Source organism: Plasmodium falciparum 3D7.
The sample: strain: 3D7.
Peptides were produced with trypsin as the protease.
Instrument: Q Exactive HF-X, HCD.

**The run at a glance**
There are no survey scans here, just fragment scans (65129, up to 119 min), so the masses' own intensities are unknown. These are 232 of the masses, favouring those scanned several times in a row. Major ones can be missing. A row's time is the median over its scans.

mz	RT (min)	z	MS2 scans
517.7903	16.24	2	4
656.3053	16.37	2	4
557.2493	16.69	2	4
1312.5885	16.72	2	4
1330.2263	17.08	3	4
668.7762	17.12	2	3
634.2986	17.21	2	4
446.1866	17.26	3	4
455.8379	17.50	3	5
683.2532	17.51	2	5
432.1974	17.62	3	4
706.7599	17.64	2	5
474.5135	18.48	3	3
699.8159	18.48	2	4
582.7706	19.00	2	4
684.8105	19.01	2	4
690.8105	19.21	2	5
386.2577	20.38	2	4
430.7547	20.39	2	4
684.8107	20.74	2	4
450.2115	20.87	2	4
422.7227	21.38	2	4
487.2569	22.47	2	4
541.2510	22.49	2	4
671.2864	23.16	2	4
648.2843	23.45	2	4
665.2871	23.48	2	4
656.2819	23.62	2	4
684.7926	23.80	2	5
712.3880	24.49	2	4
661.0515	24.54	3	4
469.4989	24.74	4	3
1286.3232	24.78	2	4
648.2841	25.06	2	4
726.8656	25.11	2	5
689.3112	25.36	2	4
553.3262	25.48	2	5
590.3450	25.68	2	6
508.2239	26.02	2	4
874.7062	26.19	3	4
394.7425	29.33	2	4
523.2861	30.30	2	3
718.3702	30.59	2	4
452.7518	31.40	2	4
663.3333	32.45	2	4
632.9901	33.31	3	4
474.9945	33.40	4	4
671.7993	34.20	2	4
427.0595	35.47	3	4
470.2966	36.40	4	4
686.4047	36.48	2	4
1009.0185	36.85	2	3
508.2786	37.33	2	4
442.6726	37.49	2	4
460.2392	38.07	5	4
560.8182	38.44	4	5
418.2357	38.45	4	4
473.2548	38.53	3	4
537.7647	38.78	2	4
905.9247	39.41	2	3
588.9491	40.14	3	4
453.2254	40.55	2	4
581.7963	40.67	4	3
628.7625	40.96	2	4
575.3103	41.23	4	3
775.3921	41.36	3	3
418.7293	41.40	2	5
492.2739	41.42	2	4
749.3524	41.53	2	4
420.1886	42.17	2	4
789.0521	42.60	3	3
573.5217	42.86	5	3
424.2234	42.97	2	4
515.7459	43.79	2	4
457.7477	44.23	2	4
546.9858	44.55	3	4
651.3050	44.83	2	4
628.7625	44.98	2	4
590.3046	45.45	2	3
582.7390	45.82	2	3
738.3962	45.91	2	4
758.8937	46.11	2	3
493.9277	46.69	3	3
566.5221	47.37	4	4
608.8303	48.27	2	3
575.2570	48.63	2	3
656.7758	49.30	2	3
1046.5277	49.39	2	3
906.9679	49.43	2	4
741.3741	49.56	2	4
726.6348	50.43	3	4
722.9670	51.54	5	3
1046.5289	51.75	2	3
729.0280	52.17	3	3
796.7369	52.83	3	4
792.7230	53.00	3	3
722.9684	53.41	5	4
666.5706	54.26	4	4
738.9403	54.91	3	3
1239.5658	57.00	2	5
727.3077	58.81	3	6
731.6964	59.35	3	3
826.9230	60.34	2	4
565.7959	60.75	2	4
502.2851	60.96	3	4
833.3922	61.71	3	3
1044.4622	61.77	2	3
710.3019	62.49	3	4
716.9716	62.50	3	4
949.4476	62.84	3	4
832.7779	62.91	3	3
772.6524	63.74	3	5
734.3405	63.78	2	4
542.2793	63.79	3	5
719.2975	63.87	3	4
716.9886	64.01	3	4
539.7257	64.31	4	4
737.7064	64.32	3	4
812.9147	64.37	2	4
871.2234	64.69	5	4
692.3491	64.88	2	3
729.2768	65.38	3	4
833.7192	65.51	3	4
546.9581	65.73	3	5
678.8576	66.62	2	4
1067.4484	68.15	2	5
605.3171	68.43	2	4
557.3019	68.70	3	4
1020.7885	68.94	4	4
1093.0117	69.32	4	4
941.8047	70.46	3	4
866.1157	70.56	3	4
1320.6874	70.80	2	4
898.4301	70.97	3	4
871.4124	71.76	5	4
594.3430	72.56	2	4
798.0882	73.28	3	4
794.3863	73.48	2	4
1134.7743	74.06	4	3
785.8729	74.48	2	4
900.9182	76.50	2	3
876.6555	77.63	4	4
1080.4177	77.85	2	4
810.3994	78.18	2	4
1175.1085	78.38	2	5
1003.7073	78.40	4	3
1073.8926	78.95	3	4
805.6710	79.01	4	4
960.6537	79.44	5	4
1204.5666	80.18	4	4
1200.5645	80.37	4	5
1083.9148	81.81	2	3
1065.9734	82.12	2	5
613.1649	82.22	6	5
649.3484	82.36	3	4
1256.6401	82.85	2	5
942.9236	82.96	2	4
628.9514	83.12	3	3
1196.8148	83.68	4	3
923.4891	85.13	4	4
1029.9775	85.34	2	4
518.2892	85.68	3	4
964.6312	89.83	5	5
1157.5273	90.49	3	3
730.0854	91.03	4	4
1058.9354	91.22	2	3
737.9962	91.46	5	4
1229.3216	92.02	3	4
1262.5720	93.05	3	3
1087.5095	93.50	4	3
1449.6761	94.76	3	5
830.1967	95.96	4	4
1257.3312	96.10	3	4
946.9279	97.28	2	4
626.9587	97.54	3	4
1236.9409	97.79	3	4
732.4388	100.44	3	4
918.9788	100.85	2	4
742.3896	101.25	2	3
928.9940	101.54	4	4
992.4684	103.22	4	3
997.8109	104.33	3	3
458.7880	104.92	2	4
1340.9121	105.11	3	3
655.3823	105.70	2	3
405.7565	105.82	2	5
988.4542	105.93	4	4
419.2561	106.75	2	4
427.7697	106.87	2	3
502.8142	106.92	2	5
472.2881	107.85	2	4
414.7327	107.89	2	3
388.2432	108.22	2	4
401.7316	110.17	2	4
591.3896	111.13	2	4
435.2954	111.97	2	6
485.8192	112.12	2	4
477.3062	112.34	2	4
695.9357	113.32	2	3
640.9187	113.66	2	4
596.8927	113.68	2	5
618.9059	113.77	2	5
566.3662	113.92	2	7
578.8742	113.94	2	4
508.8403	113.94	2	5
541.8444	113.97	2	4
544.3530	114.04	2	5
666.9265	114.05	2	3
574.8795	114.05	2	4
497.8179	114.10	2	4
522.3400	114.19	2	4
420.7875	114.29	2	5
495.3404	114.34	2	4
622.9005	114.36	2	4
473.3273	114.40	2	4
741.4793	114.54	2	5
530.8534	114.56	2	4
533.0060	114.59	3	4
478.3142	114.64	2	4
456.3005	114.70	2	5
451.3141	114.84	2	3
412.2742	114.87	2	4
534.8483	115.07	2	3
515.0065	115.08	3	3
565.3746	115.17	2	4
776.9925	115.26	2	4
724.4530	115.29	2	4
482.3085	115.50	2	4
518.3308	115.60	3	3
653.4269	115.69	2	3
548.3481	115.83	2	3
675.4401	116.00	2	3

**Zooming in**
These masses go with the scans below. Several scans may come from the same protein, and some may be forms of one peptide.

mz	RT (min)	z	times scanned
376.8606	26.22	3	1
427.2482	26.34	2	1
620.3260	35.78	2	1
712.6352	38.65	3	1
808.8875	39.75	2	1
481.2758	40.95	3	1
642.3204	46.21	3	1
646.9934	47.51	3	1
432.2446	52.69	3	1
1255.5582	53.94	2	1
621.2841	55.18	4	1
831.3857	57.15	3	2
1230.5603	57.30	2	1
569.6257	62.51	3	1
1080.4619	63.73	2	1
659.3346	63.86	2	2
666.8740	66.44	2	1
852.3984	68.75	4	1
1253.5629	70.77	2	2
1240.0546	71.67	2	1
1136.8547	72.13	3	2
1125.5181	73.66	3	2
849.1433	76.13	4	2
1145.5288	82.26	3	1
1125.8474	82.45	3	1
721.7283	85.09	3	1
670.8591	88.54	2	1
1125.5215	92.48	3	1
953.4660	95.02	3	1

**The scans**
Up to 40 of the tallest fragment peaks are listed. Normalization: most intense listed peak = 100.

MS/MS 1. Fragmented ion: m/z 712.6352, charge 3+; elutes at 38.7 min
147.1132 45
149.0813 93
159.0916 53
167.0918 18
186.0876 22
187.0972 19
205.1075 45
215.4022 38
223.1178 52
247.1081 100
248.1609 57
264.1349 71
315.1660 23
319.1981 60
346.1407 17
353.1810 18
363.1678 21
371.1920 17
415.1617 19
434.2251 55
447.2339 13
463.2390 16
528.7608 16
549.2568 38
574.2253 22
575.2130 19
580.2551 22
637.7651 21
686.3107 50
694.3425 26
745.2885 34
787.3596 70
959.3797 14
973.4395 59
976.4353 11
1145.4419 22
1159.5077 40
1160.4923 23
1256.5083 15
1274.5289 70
Ranking:
1. QYANDNGVDGEWTHDDATK (75%)
Ions assigned:
147.1132,y(1)
159.0916,imm. W
186.0876,int(AN)
248.1609,y(2)
264.1349,a(2)
319.1981,y(3)
346.1407,b(3)-NH3
363.1678,b(3)
434.2251,y(4)
549.2568,y(5)
574.2253,b(5)-H2O
575.2130,b(5)-NH3
580.2551,y(10)^2
637.7651,y(11)^2
686.3107,y(6)
745.2885,b(7)-H2O
787.3596,y(7)
959.3797,b(9)-H2O
973.4395,y(8)
1145.4419,b(11)-H2O
1159.5077,y(10)
1274.5289,y(11)

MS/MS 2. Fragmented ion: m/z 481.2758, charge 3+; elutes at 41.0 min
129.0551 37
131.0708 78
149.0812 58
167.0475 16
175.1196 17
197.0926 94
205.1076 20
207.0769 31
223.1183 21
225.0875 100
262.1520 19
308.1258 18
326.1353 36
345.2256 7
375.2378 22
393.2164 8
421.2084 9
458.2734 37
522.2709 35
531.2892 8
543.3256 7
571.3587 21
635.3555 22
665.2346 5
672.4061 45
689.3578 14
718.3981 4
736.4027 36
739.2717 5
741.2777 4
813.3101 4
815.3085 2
Ranking:
1. LSSRVPISAADVAR (90%)
Ions assigned:
175.1196,y(1)
345.2256,y(3)
393.2164,y(8)-NH3^2
531.2892,y(5)
543.3256,b(5)
689.3578,y(7)

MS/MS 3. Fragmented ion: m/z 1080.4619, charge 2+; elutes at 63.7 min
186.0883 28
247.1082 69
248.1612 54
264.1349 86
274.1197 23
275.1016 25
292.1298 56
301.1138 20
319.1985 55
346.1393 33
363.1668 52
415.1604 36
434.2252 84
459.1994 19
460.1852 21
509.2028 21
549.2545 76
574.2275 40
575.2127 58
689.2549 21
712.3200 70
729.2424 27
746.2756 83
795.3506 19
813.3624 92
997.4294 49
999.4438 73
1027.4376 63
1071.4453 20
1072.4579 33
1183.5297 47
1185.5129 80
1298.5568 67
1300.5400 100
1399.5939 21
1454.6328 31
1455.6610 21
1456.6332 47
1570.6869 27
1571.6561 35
Ranking: no reliable match

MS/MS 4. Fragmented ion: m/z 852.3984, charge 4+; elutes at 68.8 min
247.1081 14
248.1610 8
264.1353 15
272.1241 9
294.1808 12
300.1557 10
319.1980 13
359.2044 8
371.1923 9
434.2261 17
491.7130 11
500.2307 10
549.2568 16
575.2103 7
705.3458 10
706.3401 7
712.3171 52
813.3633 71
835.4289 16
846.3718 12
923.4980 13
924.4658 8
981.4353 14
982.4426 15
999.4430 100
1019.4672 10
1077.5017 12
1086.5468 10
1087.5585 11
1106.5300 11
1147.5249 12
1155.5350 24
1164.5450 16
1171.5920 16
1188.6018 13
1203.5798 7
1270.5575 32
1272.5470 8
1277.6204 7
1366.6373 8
Ranking: unassigned

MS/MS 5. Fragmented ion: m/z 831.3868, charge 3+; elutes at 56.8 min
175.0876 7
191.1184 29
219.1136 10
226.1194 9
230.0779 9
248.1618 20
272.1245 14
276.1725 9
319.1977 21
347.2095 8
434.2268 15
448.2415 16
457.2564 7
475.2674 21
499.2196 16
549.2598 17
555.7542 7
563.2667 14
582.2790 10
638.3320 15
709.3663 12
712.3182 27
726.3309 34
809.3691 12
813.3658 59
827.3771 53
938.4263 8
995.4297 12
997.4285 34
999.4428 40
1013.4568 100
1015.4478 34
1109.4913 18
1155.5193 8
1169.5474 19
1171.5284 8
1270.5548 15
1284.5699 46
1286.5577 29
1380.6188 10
Ranking: unassigned

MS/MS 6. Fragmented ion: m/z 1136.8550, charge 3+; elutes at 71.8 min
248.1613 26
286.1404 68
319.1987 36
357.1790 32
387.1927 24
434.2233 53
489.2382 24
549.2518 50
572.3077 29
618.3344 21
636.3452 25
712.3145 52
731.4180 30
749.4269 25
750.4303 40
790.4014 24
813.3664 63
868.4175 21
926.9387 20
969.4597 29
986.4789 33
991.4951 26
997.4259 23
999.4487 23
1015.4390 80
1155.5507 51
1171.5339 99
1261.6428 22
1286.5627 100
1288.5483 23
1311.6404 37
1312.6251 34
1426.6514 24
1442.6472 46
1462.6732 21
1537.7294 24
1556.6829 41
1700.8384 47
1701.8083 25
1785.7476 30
Ranking:
1. AVDAETAEKAFKQYANDNGVDGVW[Oxidation]TYDDATK (75%)
Ions assigned:
248.1613,y(2)
286.1404,b(3)
319.1987,y(3)
357.1790,b(4)
434.2233,y(4)
549.2518,y(5)
712.3145,y(6)
813.3664,y(7)
926.9387,b(17)^2
969.4597,b(10)-NH3
986.4789,b(10)
997.4259,y(8)-H2O
1015.4390,y(8)
1171.5339,y(10)
1261.6428,b(12)
1286.5627,y(11)
1442.6472,y(13)
1556.6829,y(14)
1785.7476,y(16)

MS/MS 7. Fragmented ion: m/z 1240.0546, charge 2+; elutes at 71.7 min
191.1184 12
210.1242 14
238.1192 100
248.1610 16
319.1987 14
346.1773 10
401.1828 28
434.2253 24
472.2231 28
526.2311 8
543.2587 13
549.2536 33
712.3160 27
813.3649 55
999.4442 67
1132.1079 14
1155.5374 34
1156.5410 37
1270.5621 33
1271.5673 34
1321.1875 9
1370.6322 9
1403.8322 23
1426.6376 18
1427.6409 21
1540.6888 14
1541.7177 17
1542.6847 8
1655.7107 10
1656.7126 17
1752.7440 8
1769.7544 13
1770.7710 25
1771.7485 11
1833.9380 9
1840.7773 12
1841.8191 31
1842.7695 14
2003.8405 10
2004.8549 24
Ranking: no reliable match

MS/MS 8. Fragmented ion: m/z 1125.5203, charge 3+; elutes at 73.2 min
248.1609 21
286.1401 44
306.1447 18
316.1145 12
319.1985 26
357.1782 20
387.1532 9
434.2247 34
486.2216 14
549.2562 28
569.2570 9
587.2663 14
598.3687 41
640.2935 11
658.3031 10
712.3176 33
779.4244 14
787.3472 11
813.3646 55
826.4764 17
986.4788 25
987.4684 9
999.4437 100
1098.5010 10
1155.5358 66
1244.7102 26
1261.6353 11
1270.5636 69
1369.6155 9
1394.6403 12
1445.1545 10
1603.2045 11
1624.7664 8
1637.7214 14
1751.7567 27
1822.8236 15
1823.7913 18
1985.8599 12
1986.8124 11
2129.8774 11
Ranking:
1. AVDAETAEKAFKQYAND[Dehydrated]NGVDGVWTYDDATK (85%)
Ions assigned:
248.1609,y(2)
286.1401,b(3)
316.1145,int(DAE)
319.1985,y(3)
357.1782,b(4)
434.2247,y(4)
486.2216,b(5)
549.2562,y(5)
569.2570,b(6)-H2O
587.2663,b(6)
640.2935,b(7)-H2O
658.3031,b(7)
712.3176,y(6)
787.3472,b(8)
813.3646,y(7)
986.4788,b(10)
999.4437,y(8)
1098.5010,y(9)
1155.5358,y(10)
1261.6353,b(12)
1270.5636,y(11)
1369.6155,y(12)
1394.6403,y(25)^2
1445.1545,y(26)^2
1637.7214,y(15)
1751.7567,y(16)
1985.8599,y(18)

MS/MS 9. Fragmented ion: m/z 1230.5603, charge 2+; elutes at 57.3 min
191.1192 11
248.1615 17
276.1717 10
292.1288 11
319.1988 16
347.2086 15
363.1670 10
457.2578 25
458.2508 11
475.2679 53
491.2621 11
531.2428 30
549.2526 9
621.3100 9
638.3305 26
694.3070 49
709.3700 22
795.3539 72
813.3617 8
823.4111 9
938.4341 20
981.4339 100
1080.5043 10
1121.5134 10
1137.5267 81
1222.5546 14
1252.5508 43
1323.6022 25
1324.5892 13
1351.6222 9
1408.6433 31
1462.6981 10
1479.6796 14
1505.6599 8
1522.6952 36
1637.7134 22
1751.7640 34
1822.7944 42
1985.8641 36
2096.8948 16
Ranking: no confident match

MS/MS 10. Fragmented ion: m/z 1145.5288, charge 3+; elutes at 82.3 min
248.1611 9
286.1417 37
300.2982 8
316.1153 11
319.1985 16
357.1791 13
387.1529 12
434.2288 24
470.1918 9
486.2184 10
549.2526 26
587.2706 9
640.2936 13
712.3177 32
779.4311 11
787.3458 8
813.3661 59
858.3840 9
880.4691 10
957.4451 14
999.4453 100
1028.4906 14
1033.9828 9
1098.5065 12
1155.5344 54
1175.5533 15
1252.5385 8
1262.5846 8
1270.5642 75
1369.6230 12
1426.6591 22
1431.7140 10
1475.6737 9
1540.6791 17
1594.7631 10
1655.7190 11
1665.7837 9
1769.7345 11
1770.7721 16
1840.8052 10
Compared with scan 8, this peptide measures about 60.03 Da heavier. Shared peaks include that scan's y(5), y(6), y(7), y(8), y(9), y(10), y(11) and y(12).
Ranking:
1. AVDAETAEK[Acetyl]AFKQYANDNGVDGVWTYDDATK (90%)
Ions assigned:
248.1611,y(2)
286.1417,b(3)
316.1153,int(DAE)
319.1985,y(3)
357.1791,b(4)
434.2288,y(4)
486.2184,b(5)
549.2526,y(5)
587.2706,b(6)
640.2936,b(7)-H2O
712.3177,y(6)
787.3458,b(8)
813.3661,y(7)
957.4451,b(9)
999.4453,y(8)
1028.4906,b(10)
1098.5065,y(9)
1155.5344,y(10)
1175.5533,b(11)
1252.5385,y(11)-H2O
1270.5642,y(11)
1369.6230,y(12)
1426.6591,y(13)
1431.7140,b(13)
1540.6791,y(14)
1594.7631,b(14)
1655.7190,y(15)
1665.7837,b(15)
1769.7345,y(16)
1840.8052,y(17)

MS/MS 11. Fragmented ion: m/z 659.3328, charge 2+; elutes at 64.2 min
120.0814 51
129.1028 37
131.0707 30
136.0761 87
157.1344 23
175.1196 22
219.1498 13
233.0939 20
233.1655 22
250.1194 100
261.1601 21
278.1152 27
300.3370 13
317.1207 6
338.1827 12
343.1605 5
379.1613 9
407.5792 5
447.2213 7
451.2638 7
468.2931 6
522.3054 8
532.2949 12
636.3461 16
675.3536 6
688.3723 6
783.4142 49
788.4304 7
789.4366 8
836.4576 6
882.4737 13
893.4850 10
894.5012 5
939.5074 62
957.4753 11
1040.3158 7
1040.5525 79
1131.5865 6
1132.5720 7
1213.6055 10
Ranking:
1. NYTGVFNALYR (99%)
Ions assigned:
120.0814,imm. F
136.0761,imm. Y
175.1196,y(1)
250.1194,a(2)
278.1152,b(2)
338.1827,y(2)
379.1613,b(3)
451.2638,y(3)
522.3054,y(4)
636.3461,y(5)
783.4142,y(6)
882.4737,y(7)
939.5074,y(8)
1040.5525,y(9)

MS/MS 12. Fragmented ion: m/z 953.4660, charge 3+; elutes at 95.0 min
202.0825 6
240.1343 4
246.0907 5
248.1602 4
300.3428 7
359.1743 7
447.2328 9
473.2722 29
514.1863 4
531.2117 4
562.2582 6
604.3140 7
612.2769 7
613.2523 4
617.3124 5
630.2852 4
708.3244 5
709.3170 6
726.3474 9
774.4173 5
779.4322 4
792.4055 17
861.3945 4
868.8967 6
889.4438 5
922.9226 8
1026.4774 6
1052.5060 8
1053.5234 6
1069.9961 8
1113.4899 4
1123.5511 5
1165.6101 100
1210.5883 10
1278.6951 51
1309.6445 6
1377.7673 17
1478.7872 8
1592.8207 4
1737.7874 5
Ranking:
1. NMITGTSQMDGSILVVSAYDGLMPQTK isolated at M+1 (90%)
Ions assigned:
246.0907,b(2)
248.1602,y(2)
359.1743,b(3)
473.2722,y(4)
604.3140,y(5)
774.4173,y(7)
889.4438,y(8)
1052.5060,y(9)
1123.5511,y(10)
1309.6445,y(12)

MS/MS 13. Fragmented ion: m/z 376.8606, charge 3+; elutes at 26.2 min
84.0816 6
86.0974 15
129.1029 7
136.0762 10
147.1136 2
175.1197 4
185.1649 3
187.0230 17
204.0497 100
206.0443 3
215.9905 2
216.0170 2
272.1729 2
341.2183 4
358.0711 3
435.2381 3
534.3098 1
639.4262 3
Ranking:
1. KDSTYVYPR (90%)
Ions assigned:
84.0816,imm. K-NH3
136.0762,imm. Y
175.1197,y(1)
272.1729,y(2)
435.2381,y(3)
534.3098,y(4)

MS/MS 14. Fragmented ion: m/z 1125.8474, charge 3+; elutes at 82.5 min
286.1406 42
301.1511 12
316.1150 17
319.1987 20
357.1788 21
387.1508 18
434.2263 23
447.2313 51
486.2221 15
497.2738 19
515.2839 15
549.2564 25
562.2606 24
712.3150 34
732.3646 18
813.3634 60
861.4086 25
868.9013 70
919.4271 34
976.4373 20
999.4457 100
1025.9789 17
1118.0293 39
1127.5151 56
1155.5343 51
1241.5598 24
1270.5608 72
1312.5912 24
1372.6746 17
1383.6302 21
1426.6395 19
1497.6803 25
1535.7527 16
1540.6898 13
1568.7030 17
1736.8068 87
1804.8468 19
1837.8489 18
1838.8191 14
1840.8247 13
Ranking:
1. AVDAETAEKAFKQ[Ammonia-loss]YANDNGVDGVWTYDDATK (40%)
Ions assigned:
286.1406,b(3)
316.1150,int(DAE)
319.1987,y(3)
357.1788,b(4)
434.2263,y(4)
486.2221,b(5)
549.2564,y(5)
712.3150,y(6)
813.3634,y(7)
999.4457,y(8)
1155.5343,y(10)
1270.5608,y(11)
1372.6746,b(13)
1426.6395,y(13)
1535.7527,b(14)
1540.6898,y(14)
1840.8247,y(17)

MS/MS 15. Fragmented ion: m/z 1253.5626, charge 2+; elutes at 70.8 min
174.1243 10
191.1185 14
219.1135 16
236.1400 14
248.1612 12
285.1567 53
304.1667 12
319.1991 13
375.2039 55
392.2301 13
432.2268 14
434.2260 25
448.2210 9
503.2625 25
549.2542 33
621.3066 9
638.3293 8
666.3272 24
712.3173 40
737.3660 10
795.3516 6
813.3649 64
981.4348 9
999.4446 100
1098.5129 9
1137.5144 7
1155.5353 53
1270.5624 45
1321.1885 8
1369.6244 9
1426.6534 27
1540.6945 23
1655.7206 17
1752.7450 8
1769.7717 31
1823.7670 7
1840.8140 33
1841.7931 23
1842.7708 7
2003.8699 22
Against scan 8, the neutral mass is about 868.43 Da lighter. The peaks in common include scan 8's y(5), y(6), y(7), y(8), y(9), y(10), y(11) and y(12).
Ranking:
1. AFK[Formyl]QYANDNGVDGVWTYDDATK (90%)
Ions assigned:
191.1185,a(2)
219.1135,b(2)
248.1612,y(2)
285.1567,int(K[Formyl]Q)
304.1667,int(FK[Formyl])
319.1991,y(3)
375.2039,b(3)
432.2268,int(FK[Formyl]Q)
434.2260,y(4)
448.2210,int(K[Formyl]QY)
503.2625,b(4)
549.2542,y(5)
638.3293,a(5)
666.3272,b(5)
712.3173,y(6)
737.3660,b(6)
795.3516,y(7)-H2O
813.3649,y(7)
981.4348,y(8)-H2O
999.4446,y(8)
1098.5129,y(9)
1155.5353,y(10)
1270.5624,y(11)
1369.6244,y(12)
1426.6534,y(13)
1540.6945,y(14)
1655.7206,y(15)
1752.7450,y(16)-NH3
1769.7717,y(16)
1823.7670,y(17)-NH3
1840.8140,y(17)
2003.8699,y(18)

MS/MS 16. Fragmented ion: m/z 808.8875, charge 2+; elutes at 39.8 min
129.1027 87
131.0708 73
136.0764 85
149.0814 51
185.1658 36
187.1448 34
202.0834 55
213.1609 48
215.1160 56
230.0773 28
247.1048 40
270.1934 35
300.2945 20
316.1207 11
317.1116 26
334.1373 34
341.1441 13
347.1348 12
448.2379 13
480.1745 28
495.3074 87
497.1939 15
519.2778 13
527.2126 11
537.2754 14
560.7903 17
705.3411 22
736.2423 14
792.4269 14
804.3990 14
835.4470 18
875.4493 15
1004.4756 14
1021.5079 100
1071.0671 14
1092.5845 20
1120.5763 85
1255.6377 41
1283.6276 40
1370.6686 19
Ranking:
1. RLPQPNEGEVYSNN (99%)
Ions assigned:
136.0764,imm. Y
202.0834,int(SN)
230.0773,y(2)-NH3
247.1048,y(2)
270.1934,b(2)
316.1207,y(3)-H2O
317.1116,y(3)-NH3
334.1373,y(3)
341.1441,int(PNE)
480.1745,y(4)-NH3
495.3074,b(4)
497.1939,y(4)
527.2126,int(PNEGE)
560.7903,b(10)^2
835.4470,b(7)
875.4493,b(8)-NH3
1004.4756,b(9)-NH3
1021.5079,b(9)
1092.5845,a(10)
1120.5763,b(10)
1255.6377,a(11)
1283.6276,b(11)
1370.6686,b(12)

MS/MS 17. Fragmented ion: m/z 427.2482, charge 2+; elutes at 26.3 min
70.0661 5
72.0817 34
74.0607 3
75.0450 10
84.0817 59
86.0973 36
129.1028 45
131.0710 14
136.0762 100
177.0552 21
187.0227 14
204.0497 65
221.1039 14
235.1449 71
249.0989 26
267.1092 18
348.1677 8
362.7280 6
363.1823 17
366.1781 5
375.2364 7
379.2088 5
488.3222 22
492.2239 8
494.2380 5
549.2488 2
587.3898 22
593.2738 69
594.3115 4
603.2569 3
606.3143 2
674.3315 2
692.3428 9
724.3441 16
Ranking:
1. EHVLLSR (98%)
Ions assigned:
72.0817,imm. V
86.0973,imm. L/I
249.0989,b(2)-H2O
267.1092,b(2)
348.1677,b(3)-H2O
362.7280,y(6)^2
366.1781,b(3)
375.2364,y(3)
488.3222,y(4)
587.3898,y(5)

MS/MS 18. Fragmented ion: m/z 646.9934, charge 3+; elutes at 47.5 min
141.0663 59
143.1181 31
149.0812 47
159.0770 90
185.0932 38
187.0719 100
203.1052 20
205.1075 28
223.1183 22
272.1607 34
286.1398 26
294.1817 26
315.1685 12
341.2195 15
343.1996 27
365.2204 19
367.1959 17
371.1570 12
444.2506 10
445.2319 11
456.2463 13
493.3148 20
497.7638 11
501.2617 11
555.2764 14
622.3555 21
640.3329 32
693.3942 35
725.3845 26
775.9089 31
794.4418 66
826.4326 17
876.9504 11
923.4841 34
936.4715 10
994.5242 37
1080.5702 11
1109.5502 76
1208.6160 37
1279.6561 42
Ranking:
1. GETTTK[Acetyl]AVDAETAEKAFK (90%)
Ions assigned:
143.1181,imm. K(ac)
159.0770,a(2)
185.0932,int(TT-H2O)
187.0719,b(2)
203.1052,int(TT)
272.1607,int(TK[Acetyl])
286.1398,int(AVD)
294.1817,y(2)
341.2195,int(K[Acetyl]AV)
343.1996,int(TK[Acetyl]A)
365.2204,y(3)
371.1570,b(4)-H2O
456.2463,int(K[Acetyl]AVD)
493.3148,y(4)
497.7638,y(9)^2
555.2764,y(10)^2
622.3555,y(5)
640.3329,y(12)^2
693.3942,y(6)
725.3845,y(13)^2
775.9089,y(14)^2
794.4418,y(7)
826.4326,y(15)^2
876.9504,y(16)^2
923.4841,y(8)
994.5242,y(9)
1109.5502,y(10)
1208.6160,y(11)
1279.6561,y(12)

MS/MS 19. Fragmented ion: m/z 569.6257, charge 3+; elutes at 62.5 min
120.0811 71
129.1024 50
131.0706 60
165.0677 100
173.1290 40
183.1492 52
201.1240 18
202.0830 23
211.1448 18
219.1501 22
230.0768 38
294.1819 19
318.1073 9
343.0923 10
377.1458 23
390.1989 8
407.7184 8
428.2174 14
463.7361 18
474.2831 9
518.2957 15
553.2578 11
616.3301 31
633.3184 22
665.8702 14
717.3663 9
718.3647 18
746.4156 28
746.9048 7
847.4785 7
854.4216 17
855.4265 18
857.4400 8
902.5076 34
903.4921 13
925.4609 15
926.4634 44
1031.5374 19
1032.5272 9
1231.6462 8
Ranking:
1. NDFVSLEGVLDKNEK (99%)
Ions assigned:
120.0811,imm. F
129.1024,y(1)-H2O
202.0830,a(2)
230.0768,b(2)
377.1458,b(3)
390.1989,y(3)
518.2957,y(4)
616.3301,y(11)^2
633.3184,y(5)
665.8702,y(12)^2
746.4156,y(6)
902.5076,y(8)
1031.5374,y(9)
1231.6462,y(11)

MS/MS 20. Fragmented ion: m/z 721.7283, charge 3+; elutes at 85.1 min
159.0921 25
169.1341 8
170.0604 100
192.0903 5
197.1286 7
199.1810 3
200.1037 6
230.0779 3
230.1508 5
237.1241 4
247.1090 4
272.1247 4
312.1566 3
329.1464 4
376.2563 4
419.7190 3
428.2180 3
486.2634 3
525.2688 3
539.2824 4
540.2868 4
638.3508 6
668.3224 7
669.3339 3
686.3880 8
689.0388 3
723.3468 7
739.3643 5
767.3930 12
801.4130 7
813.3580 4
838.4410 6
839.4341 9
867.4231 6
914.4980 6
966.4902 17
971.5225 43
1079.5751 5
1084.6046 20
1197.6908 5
Ranking:
1. VPVDNLEAQLIGLDYFTKK (98%)
Ions assigned:
169.1341,a(2)
197.1286,b(2)
200.1037,int(AQ)
230.0779,int(DN)
230.1508,int(TK)
312.1566,int(PVD)
329.1464,int(VDN)
376.2563,y(3)
428.2180,int(NLEA)
486.2634,y(8)^2
525.2688,b(5)
539.2824,int(PVDNL)
638.3508,b(6)
668.3224,int(PVDNLE)
686.3880,y(5)
767.3930,b(7)
801.4130,y(6)
914.4980,y(7)
966.4902,b(9)
971.5225,y(8)
1079.5751,b(10)
1084.6046,y(9)
1197.6908,y(10)

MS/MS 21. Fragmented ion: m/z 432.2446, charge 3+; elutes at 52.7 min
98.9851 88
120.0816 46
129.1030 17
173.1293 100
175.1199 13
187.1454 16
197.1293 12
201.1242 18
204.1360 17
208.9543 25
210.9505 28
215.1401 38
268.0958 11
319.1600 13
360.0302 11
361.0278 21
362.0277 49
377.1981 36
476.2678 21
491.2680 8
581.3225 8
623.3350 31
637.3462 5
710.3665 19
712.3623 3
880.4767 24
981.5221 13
Ranking:
1. TVITGIEMFRK (99%)
Ions assigned:
120.0816,imm. F
129.1030,y(1)-H2O
173.1293,a(2)
201.1242,b(2)
491.2680,y(8)^2
581.3225,y(4)
710.3665,y(5)
880.4767,y(7)
981.5221,y(8)

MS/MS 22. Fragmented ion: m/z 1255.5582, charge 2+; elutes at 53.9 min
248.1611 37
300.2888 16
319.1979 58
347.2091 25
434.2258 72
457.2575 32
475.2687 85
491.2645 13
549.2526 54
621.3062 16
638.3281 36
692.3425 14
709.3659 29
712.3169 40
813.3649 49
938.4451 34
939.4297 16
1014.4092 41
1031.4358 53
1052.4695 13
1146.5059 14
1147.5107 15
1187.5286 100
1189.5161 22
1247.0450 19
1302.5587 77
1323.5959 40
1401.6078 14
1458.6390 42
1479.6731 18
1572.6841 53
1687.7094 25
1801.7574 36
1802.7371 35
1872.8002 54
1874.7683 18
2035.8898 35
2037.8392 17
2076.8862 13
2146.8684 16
Against scan 15, the neutral mass is about 3.99 Da heavier. Recurring here: that scan's y(2), y(3), y(4), y(5), y(6) and y(7).
Ranking:
1. AFKQYANDNGVDGVW[Dioxidation]TYDDATK (90%)
Ions assigned:
248.1611,y(2)
319.1979,y(3)
347.2091,b(3)
434.2258,y(4)
457.2575,b(4)-H2O
475.2687,b(4)
491.2645,int(KQYA)
549.2526,y(5)
621.3062,b(5)-NH3
638.3281,b(5)
692.3425,b(6)-NH3
709.3659,b(6)
712.3169,y(6)
813.3649,y(7)
938.4451,b(8)
1014.4092,y(8)-NH3
1031.4358,y(8)
1052.4695,b(9)
1146.5059,y(20)^2
1187.5286,y(10)
1247.0450,precursor-NH3^2
1302.5587,y(11)
1323.5959,b(12)
1401.6078,y(12)
1458.6390,y(13)
1479.6731,b(14)
1572.6841,y(14)
1687.7094,y(15)
1801.7574,y(16)
1872.8002,y(17)
2035.8898,y(18)
2076.8862,b(18)
2146.8684,y(19)-NH3

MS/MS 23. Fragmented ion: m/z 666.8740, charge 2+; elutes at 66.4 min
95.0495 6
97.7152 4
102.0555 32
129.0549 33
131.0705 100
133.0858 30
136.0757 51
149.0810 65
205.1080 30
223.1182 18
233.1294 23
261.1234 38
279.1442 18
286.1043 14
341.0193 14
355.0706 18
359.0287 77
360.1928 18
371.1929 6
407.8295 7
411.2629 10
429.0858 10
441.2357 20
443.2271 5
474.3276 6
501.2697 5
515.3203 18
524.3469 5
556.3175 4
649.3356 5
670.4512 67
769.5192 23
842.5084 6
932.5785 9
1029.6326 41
Ranking:
1. SSEPYVPVTLLK (90%)
Ions assigned:
102.0555,imm. E
136.0757,imm. Y
286.1043,b(3)-H2O
360.1928,int(PYV)
411.2629,int(PVTL)
474.3276,y(4)
515.3203,y(9)^2
524.3469,int(PVTLL)
670.4512,y(6)
769.5192,y(7)
932.5785,y(8)
1029.6326,y(9)

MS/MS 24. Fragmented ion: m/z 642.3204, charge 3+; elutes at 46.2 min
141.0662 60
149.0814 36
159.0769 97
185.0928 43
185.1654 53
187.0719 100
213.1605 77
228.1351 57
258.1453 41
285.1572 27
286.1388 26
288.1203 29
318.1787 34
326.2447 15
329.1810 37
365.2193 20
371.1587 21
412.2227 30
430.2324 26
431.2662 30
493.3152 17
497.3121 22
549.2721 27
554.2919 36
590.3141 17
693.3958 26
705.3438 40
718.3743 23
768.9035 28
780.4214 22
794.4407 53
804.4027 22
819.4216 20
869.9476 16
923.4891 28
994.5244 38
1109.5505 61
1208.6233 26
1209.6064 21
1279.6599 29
Relative to scan 18, this peptide measures about 14.02 Da lighter. Recurring here: scan 18's y(4), y(6), y(7), y(8), y(9), y(10), y(11) and y(12). Moved by the same mass, divided by the ion's charge: that scan's y(13)^2 to 718.3743, y(14)^2 to 768.9035, y(15)^2 to 819.4216, y(16)^2 to 869.9476.
Ranking:
1. GETTTK[Formyl]AVDAETAEKAFK (90%)
Ions assigned:
159.0769,a(2)
187.0719,b(2)
228.1351,int(K[Formyl]A)
258.1453,int(TK[Formyl])
286.1388,int(AVD)
288.1203,b(3)
329.1810,int(TK[Formyl]A)
365.2193,y(3)
371.1587,b(4)-H2O
430.2324,int(TTK[Formyl]A)
493.3152,y(4)
693.3958,y(6)
718.3743,y(13)^2
768.9035,y(14)^2
794.4407,y(7)
819.4216,y(15)^2
869.9476,y(16)^2
923.4891,y(8)
994.5244,y(9)
1109.5505,y(10)
1208.6233,y(11)
1279.6599,y(12)

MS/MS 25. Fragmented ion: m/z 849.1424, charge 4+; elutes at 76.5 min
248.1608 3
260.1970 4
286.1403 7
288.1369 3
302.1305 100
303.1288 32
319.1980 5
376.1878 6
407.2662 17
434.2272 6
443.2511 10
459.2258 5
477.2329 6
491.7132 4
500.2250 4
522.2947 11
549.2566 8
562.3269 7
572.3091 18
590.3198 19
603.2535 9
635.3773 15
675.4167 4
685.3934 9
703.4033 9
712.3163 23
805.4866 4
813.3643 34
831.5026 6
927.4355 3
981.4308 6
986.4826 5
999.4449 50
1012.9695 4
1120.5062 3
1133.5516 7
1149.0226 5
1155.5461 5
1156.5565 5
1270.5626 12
Ranking:
1. AVDAETAEKAFKQYAN[Deamidated]DNGVDGVWTYDDATK (45%)
2. AVDAETAEKAFKQYANDN[Deamidated]GVDGVWTYDDATK (20%)
3. AVDAETAEKAFKQ[Deamidated]YANDNGVDGVWTYDDATK (15%)
Positional isomers that this scan does not fully resolve.
Ions assigned (best match):
248.1608,y(2)
286.1403,b(3)
319.1980,y(3)
434.2272,y(4)
491.7132,y(8)-NH3^2
500.2250,y(8)^2
549.2566,y(5)
712.3163,y(6)
813.3643,y(7)
927.4355,b(17)^2
981.4308,y(8)-H2O
986.4826,b(10)
999.4449,y(8)
1012.9695,b(19)^2
1133.5516,b(11)
1155.5461,y(10)
1156.5565,y(10) 13C
1270.5626,y(11)

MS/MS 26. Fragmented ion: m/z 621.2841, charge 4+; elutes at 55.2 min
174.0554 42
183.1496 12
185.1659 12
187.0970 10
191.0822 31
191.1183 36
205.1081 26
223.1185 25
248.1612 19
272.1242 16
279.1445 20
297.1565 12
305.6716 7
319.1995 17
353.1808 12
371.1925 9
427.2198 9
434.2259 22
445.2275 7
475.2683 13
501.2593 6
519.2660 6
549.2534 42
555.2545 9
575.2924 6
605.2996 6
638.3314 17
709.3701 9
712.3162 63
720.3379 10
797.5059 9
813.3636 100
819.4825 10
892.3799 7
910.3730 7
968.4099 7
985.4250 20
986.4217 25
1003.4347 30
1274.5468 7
Relative to scan 15, the neutral mass is about 24.00 Da lighter. Recurring here: scan 15's y(2), y(3), y(4), y(5), y(6) and y(7).
Ranking:
1. AFKQYANDNGVDGVW[Trp->Kynurenin]TYDDATK (90%)
Ions assigned:
191.1183,a(2)
248.1612,y(2)
272.1242,int(GVD)
319.1995,y(3)
371.1925,int(VDGV)
434.2259,y(4)
475.2683,b(4)
549.2534,y(5)
555.2545,b(10)^2
638.3314,b(5)
709.3701,b(6)
712.3162,y(6)
813.3636,y(7)
985.4250,y(8)-H2O
986.4217,y(8)-NH3
1003.4347,y(8)
1274.5468,y(11)

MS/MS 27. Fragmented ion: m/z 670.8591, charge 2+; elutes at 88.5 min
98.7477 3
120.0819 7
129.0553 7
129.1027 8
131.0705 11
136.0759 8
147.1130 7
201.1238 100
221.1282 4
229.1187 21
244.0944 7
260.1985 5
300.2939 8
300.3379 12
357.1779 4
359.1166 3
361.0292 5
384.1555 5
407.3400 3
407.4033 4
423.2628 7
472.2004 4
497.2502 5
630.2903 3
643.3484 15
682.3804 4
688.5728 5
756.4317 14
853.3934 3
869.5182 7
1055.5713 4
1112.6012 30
Ranking:
1. DLGGELLGYYIK (99%)
Ions assigned:
129.1027,y(1)-H2O
136.0759,imm. Y
147.1130,y(1)
201.1238,a(2)
229.1187,b(2)
244.0944,int(GGE)
260.1985,y(2)
357.1779,int(LGGE)
384.1555,int(GYY)
423.2628,y(3)
472.2004,b(5)
643.3484,y(5)
756.4317,y(6)
869.5182,y(7)
1055.5713,y(9)
1112.6012,y(10)

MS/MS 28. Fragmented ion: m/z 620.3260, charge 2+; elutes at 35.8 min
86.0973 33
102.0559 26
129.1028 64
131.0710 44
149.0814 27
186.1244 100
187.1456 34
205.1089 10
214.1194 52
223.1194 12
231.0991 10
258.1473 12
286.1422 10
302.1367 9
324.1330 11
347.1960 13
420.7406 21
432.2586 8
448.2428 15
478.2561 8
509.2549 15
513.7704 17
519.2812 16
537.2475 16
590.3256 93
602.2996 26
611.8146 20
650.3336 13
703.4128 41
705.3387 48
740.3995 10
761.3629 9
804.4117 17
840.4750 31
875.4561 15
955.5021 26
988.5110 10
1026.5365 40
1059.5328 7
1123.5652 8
Ranking:
1. NVADHLGTSLGR (99%)
Ions assigned:
86.0973,imm. L/I
186.1244,a(2)
214.1194,b(2)
258.1473,int(SLG)
286.1422,int(VAD)
324.1330,int(ADH)
420.7406,y(8)^2
432.2586,y(4)
478.2561,y(9)^2
513.7704,y(10)^2
537.2475,b(5)
590.3256,y(6)
611.8146,precursor-NH3^2
650.3336,b(6)
703.4128,y(7)
840.4750,y(8)
955.5021,y(9)
1026.5365,y(10)

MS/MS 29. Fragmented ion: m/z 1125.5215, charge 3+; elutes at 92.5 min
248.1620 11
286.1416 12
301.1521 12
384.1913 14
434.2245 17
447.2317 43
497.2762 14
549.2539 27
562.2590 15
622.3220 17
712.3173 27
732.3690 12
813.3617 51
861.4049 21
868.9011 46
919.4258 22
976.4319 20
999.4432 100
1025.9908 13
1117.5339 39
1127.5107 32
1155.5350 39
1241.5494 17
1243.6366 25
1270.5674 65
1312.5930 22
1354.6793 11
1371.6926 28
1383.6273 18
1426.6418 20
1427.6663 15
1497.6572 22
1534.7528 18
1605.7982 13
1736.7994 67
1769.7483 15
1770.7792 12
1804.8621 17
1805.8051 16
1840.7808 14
Ranking: no peptide assigned

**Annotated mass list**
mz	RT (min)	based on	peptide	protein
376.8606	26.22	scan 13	KDSTYVYPR	Uncharacterized protein (Q8I259)
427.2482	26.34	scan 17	EHVLLSR	Elongation factor Tu (Q8IE20)
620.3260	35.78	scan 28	NVADHLGTSLGR	ribose-phosphate diphosphokinase (Q8IE67)
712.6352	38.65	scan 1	QYANDNGVDGEWTHDDATK (uncertain)	-
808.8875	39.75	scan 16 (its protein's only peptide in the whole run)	RLPQPNEGEVYSNN	Ubiquitin-conjugating enzyme E2, putative (O97241) (rests on one peptide)
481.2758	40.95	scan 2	LSSRVPISAADVAR	ribose-phosphate diphosphokinase (Q8IE67)
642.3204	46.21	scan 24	GETTTK[Formyl]AVDAETAEKAFK	spg of Streptococcus sp., a contaminant
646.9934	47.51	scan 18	GETTTK[Acetyl]AVDAETAEKAFK	spg of Streptococcus sp., a contaminant
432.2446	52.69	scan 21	TVITGIEMFRK	Elongation factor Tu (Q8IE20)
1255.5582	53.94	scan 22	AFKQYANDNGVDGVW[Dioxidation]TYDDATK	spg of Streptococcus sp., a contaminant
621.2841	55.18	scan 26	AFKQYANDNGVDGVW[Trp->Kynurenin]TYDDATK	spg of Streptococcus sp., a contaminant
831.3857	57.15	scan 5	unknown	-
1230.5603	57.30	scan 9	unknown	-
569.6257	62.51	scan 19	NDFVSLEGVLDKNEK	Uncharacterized protein (Q8I259)
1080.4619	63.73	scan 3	unknown	-
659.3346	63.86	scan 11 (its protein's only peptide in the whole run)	NYTGVFNALYR	Dicarboxylate/tricarboxylate carrier (Q8IB73) (rests on one peptide)
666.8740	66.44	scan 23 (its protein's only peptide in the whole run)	SSEPYVPVTLLK	Ubiquitin carboxyl-terminal hydrolase (Q8I3J3) (rests on one peptide)
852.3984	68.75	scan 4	unknown	-
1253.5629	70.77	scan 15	AFK[Formyl]QYANDNGVDGVWTYDDATK	spg of Streptococcus sp., a contaminant
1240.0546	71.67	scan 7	unknown	-
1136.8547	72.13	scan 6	AVDAETAEKAFKQYANDNGVDGVW[Oxidation]TYDDATK (uncertain)	spg of Streptococcus sp., a contaminant, if the peptide is right
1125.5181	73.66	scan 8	AVDAETAEKAFKQYAND[Dehydrated]NGVDGVWTYDDATK	spg of Streptococcus sp., a contaminant
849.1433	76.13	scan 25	AVDAETAEKAFKQYAN[Deamidated]DNGVDGVWTYDDATK (site uncertain)	spg of Streptococcus sp., a contaminant
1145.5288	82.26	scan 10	AVDAETAEK[Acetyl]AFKQYANDNGVDGVWTYDDATK	spg of Streptococcus sp., a contaminant
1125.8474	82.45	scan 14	AVDAETAEKAFKQ[Ammonia-loss]YANDNGVDGVWTYDDATK (only a guess)	spg of Streptococcus sp., a contaminant, if the peptide is right
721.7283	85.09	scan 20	VPVDNLEAQLIGLDYFTKK	ribose-phosphate diphosphokinase (Q8IE67)
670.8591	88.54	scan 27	DLGGELLGYYIK	eIF3h C-terminal domain-containing protein (Q8ILQ3)
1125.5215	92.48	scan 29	unknown	-
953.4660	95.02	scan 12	NMITGTSQMDGSILVVSAYDGLMPQTK isolated at M+1	Elongation factor Tu (Q8IE20)

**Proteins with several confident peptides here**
- Scans 2, 20 and 28: 3 peptides of ribose-phosphate diphosphokinase (PF3D7_1325100, Q8IE67). These scans cover residues 132-143, 215-228 and 256-274 of its 437 residues.
- Scans 8, 10, 15, 18, 22, 24, 25 and 26: 3 peptides of Immunoglobulin G-binding protein G (spg, P06654, Streptococcus sp.), a common contaminant. These scans cover residues 310-346 of its 448 residues. Scans 6 and 14 may belong here too.
- Scans 12, 17 and 21: 3 peptides of Elongation factor Tu (PF3D7_1330600, Q8IE20). These scans cover residues 200-233 and 366-376 of its 505 residues.
- Scans 13 and 19: 2 peptides of Uncharacterized protein (PF3D7_0108300, Q8I259). These scans cover residues 146-154 and 252-266 of its 2221 residues.